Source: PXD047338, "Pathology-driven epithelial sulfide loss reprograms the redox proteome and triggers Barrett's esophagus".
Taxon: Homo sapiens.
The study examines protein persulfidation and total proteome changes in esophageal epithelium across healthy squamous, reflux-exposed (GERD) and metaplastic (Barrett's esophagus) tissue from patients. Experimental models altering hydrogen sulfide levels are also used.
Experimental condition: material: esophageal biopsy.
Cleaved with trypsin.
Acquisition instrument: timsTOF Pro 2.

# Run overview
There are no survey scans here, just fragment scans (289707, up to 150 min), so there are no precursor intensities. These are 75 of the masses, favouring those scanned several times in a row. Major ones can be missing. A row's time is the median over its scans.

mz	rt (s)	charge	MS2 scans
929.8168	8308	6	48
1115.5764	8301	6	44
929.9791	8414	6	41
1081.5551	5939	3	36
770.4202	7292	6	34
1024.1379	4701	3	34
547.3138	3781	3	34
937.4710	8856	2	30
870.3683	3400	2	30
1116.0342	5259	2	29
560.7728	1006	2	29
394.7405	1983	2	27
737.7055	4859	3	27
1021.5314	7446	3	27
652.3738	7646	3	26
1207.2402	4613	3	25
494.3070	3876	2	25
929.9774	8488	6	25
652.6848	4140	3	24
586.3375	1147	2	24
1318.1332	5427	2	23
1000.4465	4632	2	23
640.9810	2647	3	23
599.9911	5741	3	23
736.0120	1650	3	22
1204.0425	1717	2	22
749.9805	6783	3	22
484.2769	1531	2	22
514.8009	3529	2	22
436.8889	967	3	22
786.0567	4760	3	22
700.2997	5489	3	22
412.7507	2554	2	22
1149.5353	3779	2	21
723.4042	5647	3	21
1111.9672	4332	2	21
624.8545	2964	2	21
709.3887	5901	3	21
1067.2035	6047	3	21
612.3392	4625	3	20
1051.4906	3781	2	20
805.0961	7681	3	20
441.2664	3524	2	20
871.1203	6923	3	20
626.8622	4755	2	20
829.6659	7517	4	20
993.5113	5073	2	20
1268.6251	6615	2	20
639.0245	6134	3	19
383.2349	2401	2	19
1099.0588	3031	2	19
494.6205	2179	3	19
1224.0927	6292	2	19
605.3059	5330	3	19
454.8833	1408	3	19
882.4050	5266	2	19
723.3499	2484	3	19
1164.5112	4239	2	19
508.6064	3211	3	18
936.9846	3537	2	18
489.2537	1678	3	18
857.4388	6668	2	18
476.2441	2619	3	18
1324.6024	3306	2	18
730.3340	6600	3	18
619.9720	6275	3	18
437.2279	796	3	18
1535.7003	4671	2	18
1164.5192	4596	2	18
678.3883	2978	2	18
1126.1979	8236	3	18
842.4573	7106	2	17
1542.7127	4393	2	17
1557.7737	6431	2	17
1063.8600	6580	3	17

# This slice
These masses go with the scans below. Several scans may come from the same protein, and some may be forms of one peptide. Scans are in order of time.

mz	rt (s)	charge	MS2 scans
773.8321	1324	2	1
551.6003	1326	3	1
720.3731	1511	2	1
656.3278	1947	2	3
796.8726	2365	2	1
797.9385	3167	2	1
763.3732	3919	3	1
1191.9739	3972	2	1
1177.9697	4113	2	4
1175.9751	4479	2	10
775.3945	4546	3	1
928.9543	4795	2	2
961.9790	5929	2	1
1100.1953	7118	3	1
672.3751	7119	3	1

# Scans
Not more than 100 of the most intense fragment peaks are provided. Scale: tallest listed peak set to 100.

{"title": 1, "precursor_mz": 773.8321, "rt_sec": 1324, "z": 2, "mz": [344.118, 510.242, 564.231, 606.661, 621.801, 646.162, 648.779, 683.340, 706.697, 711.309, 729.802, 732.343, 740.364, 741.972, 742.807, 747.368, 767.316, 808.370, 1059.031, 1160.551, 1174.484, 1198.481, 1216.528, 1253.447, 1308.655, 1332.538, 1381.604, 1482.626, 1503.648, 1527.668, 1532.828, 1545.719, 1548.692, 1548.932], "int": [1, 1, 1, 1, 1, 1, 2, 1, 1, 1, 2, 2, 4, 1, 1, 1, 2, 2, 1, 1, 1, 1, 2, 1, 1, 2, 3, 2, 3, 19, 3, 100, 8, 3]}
Interpretation: no confident match

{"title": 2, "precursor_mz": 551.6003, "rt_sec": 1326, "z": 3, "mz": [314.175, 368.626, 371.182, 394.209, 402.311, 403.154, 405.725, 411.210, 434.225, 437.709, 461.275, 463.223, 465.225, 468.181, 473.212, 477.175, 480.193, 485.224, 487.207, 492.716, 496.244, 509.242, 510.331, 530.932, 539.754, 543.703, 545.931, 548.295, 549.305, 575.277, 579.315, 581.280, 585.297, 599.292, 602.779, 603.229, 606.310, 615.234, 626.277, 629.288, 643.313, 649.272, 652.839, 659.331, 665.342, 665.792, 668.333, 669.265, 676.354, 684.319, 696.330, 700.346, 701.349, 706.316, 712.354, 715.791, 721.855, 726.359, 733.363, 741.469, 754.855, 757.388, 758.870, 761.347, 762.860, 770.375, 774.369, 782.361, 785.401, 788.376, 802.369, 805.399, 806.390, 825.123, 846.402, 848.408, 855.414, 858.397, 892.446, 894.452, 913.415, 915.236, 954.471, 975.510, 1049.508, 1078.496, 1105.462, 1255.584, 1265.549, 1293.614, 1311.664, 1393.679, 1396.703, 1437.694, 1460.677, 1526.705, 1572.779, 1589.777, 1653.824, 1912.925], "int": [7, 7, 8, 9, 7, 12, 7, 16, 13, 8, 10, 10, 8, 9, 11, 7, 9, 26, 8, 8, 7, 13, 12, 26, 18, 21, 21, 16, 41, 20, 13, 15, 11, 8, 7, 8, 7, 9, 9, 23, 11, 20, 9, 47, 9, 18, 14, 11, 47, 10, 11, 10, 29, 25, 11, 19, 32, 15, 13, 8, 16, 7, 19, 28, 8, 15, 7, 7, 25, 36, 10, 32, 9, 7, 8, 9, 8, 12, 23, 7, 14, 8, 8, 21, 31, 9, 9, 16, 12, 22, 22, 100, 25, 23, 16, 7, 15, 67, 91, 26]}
Interpretation: KLGEM[+15.9949]WSEQSAKDK
Match probability: 0.99
Protein: High mobility group protein B2 (HMGB2, P26583)
Fragment annotation: {"y6-NH3": 659.331, "y6": 676.354, "y7-NH3": 788.376, "y7": 805.399, "b6": 761.347, "y12²⁺": 706.316, "y8": 892.446, "precursor-NH3³⁺": 545.931, "b5": 575.277, "y9²⁺": 539.754, "y5": 548.295, "a6": 733.363, "b12²⁺": 696.330, "y4": 461.275, "y9": 1078.496, "b7": 848.408, "y13²⁺": 762.860, "y8-H2O²⁺": 437.709}

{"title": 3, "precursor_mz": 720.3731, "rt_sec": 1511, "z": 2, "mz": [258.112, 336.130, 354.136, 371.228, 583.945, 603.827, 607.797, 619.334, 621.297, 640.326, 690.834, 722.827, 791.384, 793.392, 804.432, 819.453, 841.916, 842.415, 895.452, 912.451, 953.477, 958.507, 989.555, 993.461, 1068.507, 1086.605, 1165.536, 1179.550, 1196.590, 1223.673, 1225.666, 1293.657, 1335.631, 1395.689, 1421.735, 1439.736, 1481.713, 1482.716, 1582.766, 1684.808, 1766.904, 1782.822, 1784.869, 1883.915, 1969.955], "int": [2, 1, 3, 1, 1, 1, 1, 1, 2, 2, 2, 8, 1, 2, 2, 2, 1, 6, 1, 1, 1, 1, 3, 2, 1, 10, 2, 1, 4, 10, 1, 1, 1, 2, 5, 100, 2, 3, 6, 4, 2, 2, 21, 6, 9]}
Interpretation: SEHPGLSIGDTAKK
Match probability: 0.99
Protein: High mobility group protein B2 (HMGB2, P26583)
Fragment annotation: {"precursor": 1439.736, "y11": 1086.605, "y12": 1223.673, "b3": 354.136, "y10": 989.555, "b6": 621.297, "y8": 819.453, "b12": 1165.536, "b10": 993.461, "b13": 1293.657, "b3-H2O": 336.130, "y12-NH3²⁺": 603.827, "y6": 619.334}

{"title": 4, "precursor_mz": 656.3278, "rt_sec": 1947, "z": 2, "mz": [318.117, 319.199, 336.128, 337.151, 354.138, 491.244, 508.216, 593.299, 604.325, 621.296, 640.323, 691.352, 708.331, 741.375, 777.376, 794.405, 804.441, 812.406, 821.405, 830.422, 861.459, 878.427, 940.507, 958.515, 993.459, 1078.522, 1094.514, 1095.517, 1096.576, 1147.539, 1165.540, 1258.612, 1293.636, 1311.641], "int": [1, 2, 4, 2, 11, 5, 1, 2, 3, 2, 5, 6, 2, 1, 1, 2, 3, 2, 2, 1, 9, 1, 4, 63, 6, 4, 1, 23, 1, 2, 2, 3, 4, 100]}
Relative to scan 3, this peptide measures about 128.09 Da lighter. Shared peaks include scan 3's b3, b6, b10 and b12. Shifted by that mass: scan 3's y6 to 491.244 (y5 here), y8 to 691.352 (y7 here), y10 to 861.459 (y9 here), y11 to 958.515 (y10 here).
Interpretation: SEHPGLSIGDTAK
Match probability: 0.99
Protein: High mobility group protein B2 (HMGB2, P26583)
Fragment annotation: {"precursor": 1311.641, "y10": 958.515, "b3": 354.138, "y9": 861.459, "b10": 993.459, "y7": 691.352, "y5": 491.244, "b3-H2O": 336.128, "y10-H2O": 940.507, "y6": 604.325, "y8": 804.441, "b6": 621.296, "b12": 1165.540, "b8": 821.405, "a6": 593.299, "b12-H2O": 1147.539, "y3": 319.199, "b7": 708.331, "b5": 508.216, "b11": 1094.514, "b9": 878.427}

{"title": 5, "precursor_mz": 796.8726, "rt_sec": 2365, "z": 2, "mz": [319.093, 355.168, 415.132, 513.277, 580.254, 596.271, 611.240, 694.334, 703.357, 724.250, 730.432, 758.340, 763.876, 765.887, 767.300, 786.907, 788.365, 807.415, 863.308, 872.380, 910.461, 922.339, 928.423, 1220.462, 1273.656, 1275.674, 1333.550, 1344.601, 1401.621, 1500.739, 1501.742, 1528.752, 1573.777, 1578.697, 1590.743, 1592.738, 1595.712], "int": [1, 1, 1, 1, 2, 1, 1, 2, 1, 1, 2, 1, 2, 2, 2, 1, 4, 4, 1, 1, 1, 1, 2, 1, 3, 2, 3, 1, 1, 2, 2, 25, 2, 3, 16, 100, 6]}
Interpretation: [+42.0106]-M[+15.9949]EADKDDTQQILK
Match probability: 0.90
Protein: N-myc-interactor (NMI, Q13287)
Fragment annotation: {"precursor": 1592.738, "precursor-NH3²⁺": 788.365, "b11": 1333.550, "y6": 730.432, "b2": 319.093, "b7": 863.308, "b10": 1220.462}

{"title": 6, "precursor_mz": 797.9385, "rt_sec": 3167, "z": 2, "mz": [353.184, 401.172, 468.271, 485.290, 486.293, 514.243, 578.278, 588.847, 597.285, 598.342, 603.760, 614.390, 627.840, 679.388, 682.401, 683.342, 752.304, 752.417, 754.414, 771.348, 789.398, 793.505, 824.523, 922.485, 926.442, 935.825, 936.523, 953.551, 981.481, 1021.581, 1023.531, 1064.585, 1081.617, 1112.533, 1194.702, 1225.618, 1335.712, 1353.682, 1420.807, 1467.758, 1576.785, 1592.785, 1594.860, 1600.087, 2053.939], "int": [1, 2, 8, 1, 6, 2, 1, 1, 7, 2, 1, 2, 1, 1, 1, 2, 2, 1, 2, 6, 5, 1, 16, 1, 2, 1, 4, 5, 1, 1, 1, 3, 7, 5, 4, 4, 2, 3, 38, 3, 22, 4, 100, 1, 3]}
Interpretation: SSPEIQEPIKPLEK
Match probability: 0.99
Protein: RAB11-binding protein RELCH (RELCH, Q9P260)
Fragment annotation: {"precursor": 1594.860, "y12": 1420.807, "y7": 824.523, "y4-H2O": 468.271, "y9": 1081.617, "int PEIQE": 597.285, "y4": 486.293, "b7": 771.348, "y8": 953.551, "y10": 1194.702, "y8-NH3": 936.523, "y9-NH3": 1064.585, "b4": 401.172, "y5": 614.390, "b5": 514.243, "y13²⁺": 754.414, "b9": 981.481, "y10-H2O²⁺": 588.847}

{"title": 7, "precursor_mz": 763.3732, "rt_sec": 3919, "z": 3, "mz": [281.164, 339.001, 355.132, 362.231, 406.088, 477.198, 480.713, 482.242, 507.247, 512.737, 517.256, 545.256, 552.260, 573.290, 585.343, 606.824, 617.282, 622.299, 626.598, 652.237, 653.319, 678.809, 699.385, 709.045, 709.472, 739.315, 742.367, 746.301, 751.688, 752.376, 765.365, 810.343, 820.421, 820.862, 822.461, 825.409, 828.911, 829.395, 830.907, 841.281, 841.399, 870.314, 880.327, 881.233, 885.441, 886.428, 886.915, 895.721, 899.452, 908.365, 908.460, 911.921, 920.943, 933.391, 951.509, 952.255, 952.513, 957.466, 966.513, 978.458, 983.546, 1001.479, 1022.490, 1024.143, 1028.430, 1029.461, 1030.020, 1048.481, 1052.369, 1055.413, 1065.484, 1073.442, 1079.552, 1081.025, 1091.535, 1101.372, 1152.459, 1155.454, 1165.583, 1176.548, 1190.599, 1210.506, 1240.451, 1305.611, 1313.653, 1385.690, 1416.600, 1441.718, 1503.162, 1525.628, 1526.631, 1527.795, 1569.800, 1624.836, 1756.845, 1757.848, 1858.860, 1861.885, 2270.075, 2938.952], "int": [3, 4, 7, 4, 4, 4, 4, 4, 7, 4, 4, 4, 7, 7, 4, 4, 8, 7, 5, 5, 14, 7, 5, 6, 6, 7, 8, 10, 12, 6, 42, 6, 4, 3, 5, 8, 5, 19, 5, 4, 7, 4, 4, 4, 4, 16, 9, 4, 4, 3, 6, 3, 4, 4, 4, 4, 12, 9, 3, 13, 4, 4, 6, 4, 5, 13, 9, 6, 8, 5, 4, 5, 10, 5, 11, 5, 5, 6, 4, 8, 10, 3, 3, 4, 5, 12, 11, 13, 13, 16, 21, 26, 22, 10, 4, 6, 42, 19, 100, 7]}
Interpretation: QTTVSN[+0.9840]SQQAYQEAFEISKK
Match probability: 0.75
Also possible: QTTVSNSQ[+0.9840]QAYQEAFEISKK - 0.15
The site of the modification is ambiguous.
Protein: 14-3-3 protein beta/alpha (YWHAB, P31946)
Fragment annotation for the first candidate: {"y16": 1858.860, "y13": 1569.800, "y15²⁺": 886.428, "y17³⁺": 653.319, "b10-NH3": 1029.461, "y12": 1441.718, "y9": 1079.552, "y18²⁺": 1030.020, "y11": 1313.653, "y14²⁺": 828.911, "y7": 822.461, "b5": 517.256, "y16-H2O²⁺": 920.943, "y3": 362.231, "y8": 951.509}

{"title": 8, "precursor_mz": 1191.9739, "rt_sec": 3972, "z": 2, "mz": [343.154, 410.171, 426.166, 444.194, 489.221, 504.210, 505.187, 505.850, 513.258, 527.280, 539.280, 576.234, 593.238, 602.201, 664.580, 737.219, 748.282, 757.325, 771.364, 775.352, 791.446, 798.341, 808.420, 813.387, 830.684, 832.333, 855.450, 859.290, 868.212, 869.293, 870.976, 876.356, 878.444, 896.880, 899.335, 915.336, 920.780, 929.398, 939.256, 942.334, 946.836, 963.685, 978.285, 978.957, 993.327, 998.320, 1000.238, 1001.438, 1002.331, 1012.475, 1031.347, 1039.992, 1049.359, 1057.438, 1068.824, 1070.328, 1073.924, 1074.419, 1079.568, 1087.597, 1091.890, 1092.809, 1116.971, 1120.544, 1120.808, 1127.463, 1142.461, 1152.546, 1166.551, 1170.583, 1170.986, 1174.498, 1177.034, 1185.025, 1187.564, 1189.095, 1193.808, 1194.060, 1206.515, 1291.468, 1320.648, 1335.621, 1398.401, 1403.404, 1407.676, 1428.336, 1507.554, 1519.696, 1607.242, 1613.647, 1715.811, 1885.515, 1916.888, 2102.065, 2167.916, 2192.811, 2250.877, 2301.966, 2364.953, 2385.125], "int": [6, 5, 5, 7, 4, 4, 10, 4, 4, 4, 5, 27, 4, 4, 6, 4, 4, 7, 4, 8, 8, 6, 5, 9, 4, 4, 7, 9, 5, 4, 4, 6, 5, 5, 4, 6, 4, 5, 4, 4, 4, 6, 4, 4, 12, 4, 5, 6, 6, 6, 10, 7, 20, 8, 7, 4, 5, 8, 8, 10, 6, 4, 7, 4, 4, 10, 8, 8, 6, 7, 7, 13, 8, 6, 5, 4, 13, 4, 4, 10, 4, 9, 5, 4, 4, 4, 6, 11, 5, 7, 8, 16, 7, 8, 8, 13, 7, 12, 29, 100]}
Interpretation: DNLTLW[+31.9898]TSENQGDEGDAGEGEN
Match probability: 0.40
Protein: 14-3-3 protein beta/alpha (YWHAB, P31946), if the peptide is right
Fragment annotation: {"y6": 576.234, "y11": 1049.359, "y5": 505.187, "y11-H2O": 1031.347, "y13": 1291.468, "y9-H2O": 859.290, "b6": 775.352, "b21": 2250.877, "y15": 1507.554, "b5-H2O": 539.280, "b10": 1206.515, "y8": 748.282}

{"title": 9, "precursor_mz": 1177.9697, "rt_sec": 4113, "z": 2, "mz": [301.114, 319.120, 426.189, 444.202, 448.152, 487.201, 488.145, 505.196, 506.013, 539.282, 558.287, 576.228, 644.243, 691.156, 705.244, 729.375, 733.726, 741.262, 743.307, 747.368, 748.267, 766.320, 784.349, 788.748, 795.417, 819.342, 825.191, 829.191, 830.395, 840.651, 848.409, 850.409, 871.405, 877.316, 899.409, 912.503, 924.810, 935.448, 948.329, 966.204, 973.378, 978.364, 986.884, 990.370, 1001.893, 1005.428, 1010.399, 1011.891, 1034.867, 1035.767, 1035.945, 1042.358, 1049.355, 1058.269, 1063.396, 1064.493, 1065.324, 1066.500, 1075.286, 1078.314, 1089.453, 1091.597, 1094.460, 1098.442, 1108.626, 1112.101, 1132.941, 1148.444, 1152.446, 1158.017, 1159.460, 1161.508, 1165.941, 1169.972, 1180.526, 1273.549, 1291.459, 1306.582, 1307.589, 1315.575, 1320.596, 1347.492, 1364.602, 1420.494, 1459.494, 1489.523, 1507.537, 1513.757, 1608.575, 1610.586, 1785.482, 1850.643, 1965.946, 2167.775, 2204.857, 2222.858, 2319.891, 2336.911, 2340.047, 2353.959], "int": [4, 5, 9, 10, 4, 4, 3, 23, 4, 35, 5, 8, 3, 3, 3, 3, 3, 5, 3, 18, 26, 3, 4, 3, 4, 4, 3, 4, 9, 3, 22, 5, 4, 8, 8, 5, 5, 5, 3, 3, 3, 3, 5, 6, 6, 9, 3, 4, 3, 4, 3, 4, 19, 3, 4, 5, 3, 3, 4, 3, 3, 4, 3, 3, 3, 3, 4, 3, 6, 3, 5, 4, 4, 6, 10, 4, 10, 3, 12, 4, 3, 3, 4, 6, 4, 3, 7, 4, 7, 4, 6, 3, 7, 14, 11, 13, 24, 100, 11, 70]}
Interpretation: DNLTLW[+3.9949]TSENQGDEGDAGEGEN
Match probability: 0.90
Protein: 14-3-3 protein beta/alpha (YWHAB, P31946)
Fragment annotation: {"b5-H2O": 539.282, "y8": 748.267, "y5": 505.196, "b7": 848.409, "y11": 1049.355, "b6": 747.368, "b21": 2222.858, "b21-H2O": 2204.857, "y13": 1291.459, "b4": 444.202, "b4-H2O": 426.189, "b7-H2O": 830.395, "y9": 877.316, "y6": 576.228, "y16": 1608.575, "y15": 1507.537, "y14": 1420.494, "b9": 1064.493, "y3": 319.120, "b8": 935.448, "y3-H2O": 301.114, "b10-NH3": 1161.508, "y15-H2O": 1489.523, "b11": 1306.582}

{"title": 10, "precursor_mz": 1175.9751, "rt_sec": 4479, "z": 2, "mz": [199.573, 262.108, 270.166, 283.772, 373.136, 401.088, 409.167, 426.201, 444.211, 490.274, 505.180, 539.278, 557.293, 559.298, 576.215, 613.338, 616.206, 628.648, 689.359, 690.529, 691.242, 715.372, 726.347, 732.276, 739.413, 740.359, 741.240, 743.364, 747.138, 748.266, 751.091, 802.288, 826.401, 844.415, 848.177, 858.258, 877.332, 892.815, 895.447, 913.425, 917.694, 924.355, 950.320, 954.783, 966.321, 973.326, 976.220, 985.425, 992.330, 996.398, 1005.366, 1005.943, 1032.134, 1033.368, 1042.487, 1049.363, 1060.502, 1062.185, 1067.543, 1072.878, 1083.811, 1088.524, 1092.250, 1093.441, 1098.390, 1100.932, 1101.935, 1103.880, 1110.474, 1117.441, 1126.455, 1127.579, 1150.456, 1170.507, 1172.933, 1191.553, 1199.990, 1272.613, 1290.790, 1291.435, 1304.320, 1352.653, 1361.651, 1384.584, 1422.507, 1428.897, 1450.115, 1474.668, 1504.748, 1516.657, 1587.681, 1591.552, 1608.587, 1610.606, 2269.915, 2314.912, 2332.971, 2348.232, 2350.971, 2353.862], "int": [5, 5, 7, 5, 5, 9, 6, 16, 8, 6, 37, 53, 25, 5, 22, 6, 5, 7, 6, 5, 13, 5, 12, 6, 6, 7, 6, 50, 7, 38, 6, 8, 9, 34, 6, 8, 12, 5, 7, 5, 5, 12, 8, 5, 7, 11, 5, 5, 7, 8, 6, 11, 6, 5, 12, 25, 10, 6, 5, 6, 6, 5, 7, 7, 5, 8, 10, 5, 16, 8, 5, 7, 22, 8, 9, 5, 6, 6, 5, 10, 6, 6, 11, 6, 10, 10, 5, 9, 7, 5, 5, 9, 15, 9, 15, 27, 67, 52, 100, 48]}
Against scan 9, this peptide measures about 3.99 Da lighter. Recurring here: that scan's b4, y6, y8, y9, y11 and y16. Shifted by that mass: that scan's b6 to 743.364, b7 to 844.415, b9 to 1060.502.
Interpretation: DNLTLWTSENQGDEGDAGEGEN
Match probability: 0.99
Protein: 14-3-3 protein beta/alpha (YWHAB, P31946)
Fragment annotation: {"b5-H2O": 539.278, "b6": 743.364, "y8": 748.266, "y5": 505.180, "b7": 844.415, "y11": 1049.363, "b5": 557.293, "y6": 576.215, "b4-H2O": 426.201, "y16": 1608.587, "y7": 691.242, "b9-H2O": 1042.487, "b6-NH3": 726.347, "y9": 877.332, "b9": 1060.502, "b13": 1474.668, "b7-H2O": 826.401, "y16-NH3": 1591.552, "b4": 444.211, "y10": 992.330, "b8-H2O": 913.425, "a6": 715.372, "int EGDA": 373.136, "y2": 262.108}

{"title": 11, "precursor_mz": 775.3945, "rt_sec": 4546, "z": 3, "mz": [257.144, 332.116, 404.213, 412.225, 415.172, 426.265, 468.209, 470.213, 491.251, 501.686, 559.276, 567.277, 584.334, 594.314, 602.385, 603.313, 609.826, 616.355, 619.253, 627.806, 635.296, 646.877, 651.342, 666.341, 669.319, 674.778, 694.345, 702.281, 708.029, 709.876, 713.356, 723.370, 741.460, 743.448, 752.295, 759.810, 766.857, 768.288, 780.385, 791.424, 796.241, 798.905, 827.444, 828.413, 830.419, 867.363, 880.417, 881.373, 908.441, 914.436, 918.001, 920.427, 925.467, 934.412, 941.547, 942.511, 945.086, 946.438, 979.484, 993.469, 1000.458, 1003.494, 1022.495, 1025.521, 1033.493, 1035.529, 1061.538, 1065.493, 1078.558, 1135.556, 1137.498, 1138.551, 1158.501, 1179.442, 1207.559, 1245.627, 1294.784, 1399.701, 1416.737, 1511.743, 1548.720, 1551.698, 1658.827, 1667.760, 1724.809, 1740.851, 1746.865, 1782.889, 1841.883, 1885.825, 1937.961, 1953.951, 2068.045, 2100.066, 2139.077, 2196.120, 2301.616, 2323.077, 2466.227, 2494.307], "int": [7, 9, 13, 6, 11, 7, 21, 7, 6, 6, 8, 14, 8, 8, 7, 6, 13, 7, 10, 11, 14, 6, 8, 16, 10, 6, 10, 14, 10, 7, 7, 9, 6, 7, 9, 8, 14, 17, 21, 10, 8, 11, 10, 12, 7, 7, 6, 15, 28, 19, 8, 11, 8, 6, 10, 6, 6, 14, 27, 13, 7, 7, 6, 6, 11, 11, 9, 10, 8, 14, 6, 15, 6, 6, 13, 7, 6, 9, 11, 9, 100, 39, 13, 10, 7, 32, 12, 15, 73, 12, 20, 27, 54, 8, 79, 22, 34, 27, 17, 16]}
Interpretation: GQALITFEKEEVAQNVVSM[+15.9949]SK
Match probability: 0.99
Protein: N-myc-interactor (NMI, Q13287)
Fragment annotation: {"y19": 2139.077, "y16": 1841.883, "y18": 2068.045, "y15": 1740.851, "y8": 908.441, "y9": 979.484, "y7": 780.385, "y4": 468.209, "y17-NH3": 1937.961, "y6": 666.341, "y5": 567.277, "y4-CH4SO": 404.213, "b15": 1658.827, "b13": 1416.737, "b13-NH3": 1399.701, "y10-NH3": 1061.538, "b6": 584.334, "y10": 1078.558, "int QALI": 426.265, "y18-H2O²⁺": 1025.521}

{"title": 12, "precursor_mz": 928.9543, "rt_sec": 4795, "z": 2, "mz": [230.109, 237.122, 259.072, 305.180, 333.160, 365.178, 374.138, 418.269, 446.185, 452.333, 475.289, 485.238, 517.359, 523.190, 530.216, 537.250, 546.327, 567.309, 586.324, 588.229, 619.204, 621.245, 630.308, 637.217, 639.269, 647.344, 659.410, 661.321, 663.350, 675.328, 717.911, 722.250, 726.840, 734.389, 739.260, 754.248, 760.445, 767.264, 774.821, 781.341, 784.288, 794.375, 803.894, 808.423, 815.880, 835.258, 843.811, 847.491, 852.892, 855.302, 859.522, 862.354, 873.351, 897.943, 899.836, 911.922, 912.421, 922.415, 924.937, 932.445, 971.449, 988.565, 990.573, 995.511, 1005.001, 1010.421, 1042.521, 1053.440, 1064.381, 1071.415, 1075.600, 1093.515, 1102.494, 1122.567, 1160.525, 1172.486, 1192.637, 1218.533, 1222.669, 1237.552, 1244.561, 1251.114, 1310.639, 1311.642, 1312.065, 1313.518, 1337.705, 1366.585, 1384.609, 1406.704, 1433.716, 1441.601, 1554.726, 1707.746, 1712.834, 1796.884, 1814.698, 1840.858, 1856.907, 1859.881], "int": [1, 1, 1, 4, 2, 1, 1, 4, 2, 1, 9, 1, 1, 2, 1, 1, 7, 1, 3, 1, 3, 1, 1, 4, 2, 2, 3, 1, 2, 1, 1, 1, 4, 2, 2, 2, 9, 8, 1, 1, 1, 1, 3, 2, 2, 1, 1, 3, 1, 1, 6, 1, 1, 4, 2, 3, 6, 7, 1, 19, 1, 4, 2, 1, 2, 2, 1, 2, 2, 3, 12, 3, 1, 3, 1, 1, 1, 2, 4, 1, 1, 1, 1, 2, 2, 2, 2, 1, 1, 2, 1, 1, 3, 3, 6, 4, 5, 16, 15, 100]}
Interpretation: M[+15.9949]GQLTTSGAM[+15.9949]LANVFQR
Match probability: 0.90
Protein: RAB11-binding protein RELCH (RELCH, Q9P260)
Fragment annotation: {"y10": 1122.567, "b15": 1554.726, "y6": 734.389, "b10": 1010.421, "y5": 663.350, "y12 iso1": 1311.642, "y12": 1310.639, "b5-NH3": 530.216}

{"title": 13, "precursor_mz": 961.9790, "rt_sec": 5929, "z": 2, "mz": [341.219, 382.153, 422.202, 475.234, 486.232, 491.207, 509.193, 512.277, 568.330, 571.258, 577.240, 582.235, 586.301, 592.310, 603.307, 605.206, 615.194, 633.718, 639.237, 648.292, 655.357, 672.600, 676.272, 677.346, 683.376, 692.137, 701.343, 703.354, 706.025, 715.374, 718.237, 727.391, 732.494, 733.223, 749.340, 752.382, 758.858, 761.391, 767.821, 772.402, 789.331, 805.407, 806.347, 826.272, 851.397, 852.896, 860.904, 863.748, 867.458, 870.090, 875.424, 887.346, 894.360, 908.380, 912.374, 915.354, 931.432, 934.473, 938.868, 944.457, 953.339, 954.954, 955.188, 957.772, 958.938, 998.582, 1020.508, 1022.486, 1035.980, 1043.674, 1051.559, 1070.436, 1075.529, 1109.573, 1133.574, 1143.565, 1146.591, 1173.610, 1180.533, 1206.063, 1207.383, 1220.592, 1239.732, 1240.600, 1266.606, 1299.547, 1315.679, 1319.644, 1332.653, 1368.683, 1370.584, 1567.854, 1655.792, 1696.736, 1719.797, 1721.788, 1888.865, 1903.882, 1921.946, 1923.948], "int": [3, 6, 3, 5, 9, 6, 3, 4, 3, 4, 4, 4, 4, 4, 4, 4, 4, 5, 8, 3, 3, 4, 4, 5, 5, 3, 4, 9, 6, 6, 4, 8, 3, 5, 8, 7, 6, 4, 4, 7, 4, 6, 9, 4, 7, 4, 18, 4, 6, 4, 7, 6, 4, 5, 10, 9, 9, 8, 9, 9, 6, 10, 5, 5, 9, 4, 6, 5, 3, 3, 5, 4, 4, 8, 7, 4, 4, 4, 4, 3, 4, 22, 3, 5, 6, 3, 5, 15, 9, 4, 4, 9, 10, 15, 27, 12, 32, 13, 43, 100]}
Interpretation: STSQSIVSLLTGTAGEDEK
Match probability: 0.90
Protein: Ubiquitin carboxyl-terminal hydrolase 43 (USP43, Q70EL4)
Fragment annotation: {"y12": 1220.592, "y13": 1319.644, "y8": 806.347, "b7": 703.354, "y7": 749.340, "y11": 1133.574, "b5": 491.207, "y8-NH3": 789.331, "y5": 577.240, "y6": 648.292}

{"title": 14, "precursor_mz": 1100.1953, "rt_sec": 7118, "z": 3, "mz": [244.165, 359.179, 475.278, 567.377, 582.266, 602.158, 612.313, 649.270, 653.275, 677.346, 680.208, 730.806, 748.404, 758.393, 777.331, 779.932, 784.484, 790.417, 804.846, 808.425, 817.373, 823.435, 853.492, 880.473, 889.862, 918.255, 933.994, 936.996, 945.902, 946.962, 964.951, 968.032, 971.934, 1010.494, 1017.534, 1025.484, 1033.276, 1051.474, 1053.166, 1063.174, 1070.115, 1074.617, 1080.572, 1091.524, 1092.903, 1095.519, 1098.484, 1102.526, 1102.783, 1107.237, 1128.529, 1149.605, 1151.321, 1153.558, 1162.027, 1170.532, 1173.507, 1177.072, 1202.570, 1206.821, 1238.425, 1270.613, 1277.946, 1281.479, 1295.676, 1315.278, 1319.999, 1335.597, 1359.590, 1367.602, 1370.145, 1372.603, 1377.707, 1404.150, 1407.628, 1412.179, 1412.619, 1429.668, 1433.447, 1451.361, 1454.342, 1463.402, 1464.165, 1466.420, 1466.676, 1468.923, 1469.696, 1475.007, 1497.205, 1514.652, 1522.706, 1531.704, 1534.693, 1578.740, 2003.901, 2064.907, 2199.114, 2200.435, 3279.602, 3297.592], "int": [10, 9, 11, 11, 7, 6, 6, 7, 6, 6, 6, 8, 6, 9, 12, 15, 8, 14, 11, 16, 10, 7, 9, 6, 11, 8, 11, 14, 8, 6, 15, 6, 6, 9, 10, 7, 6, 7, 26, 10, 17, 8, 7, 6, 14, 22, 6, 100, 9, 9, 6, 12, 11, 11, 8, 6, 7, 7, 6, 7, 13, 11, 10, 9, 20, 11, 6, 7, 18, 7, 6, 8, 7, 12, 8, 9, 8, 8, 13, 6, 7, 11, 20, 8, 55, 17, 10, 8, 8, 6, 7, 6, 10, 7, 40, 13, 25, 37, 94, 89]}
Interpretation: KTTDEELEEM[+15.9949]LESGNPAIFTSGIIDSQISK
Match probability: 0.90
Protein: Syntaxin-3 (STX3, Q13277)
Fragment annotation: {"b18": 2003.901, "y12": 1295.676, "y15-H2O²⁺": 779.932, "y7": 790.417, "b26-NH3²⁺": 1404.150, "y4": 475.278, "b14²⁺": 804.846, "b7": 817.373, "b17²⁺": 945.902, "y22²⁺": 1177.072, "b11": 1335.597, "y6": 677.346}

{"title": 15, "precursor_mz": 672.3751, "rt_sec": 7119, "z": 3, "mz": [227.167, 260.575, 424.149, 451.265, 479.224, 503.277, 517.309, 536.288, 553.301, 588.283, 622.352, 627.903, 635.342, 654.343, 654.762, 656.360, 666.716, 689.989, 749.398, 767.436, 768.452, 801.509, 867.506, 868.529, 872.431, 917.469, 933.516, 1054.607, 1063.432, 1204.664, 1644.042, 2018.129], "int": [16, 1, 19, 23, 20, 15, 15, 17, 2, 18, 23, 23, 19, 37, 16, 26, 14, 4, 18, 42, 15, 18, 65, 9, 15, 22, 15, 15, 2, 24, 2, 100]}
Interpretation: unassigned

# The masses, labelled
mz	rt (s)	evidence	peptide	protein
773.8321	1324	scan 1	unassigned	-
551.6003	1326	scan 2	KLGEM[+15.9949]WSEQSAKDK	HMGB2
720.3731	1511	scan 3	SEHPGLSIGDTAKK	HMGB2
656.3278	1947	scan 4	SEHPGLSIGDTAK	HMGB2
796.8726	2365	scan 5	[+42.0106]-M[+15.9949]EADKDDTQQILK	NMI
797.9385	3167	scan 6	SSPEIQEPIKPLEK	RELCH
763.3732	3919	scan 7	QTTVSN[+0.9840]SQQAYQEAFEISKK (site uncertain)	YWHAB
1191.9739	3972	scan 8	DNLTLW[+31.9898]TSENQGDEGDAGEGEN (only a guess)	YWHAB, if the peptide is right
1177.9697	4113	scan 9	DNLTLW[+3.9949]TSENQGDEGDAGEGEN	YWHAB
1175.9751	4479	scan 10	DNLTLWTSENQGDEGDAGEGEN	YWHAB
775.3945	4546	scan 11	GQALITFEKEEVAQNVVSM[+15.9949]SK	NMI
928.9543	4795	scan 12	M[+15.9949]GQLTTSGAM[+15.9949]LANVFQR	RELCH
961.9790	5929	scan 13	STSQSIVSLLTGTAGEDEK	USP43
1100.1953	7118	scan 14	KTTDEELEEM[+15.9949]LESGNPAIFTSGIIDSQISK	STX3
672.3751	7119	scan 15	unassigned	-

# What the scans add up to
- Scans 2, 3 and 4: 3 peptides of High mobility group protein B2 (HMGB2, P26583). These scans cover residues 115-141 of its 209 residues.
- Scans 5 and 11: 2 peptides of N-myc-interactor (NMI, Q13287). These scans cover residues 1-13 and 103-123 of its 307 residues.
- Scans 6 and 12: 2 peptides of RAB11-binding protein RELCH (RELCH, Q9P260). These scans cover residues 243-256 and 1198-1214 of its 1216 residues.
- Scans 7, 9 and 10: 2 peptides of 14-3-3 protein beta/alpha (YWHAB, P31946). These scans cover residues 141-160 and 225-246 of its 246 residues. Scan 8 may belong here too.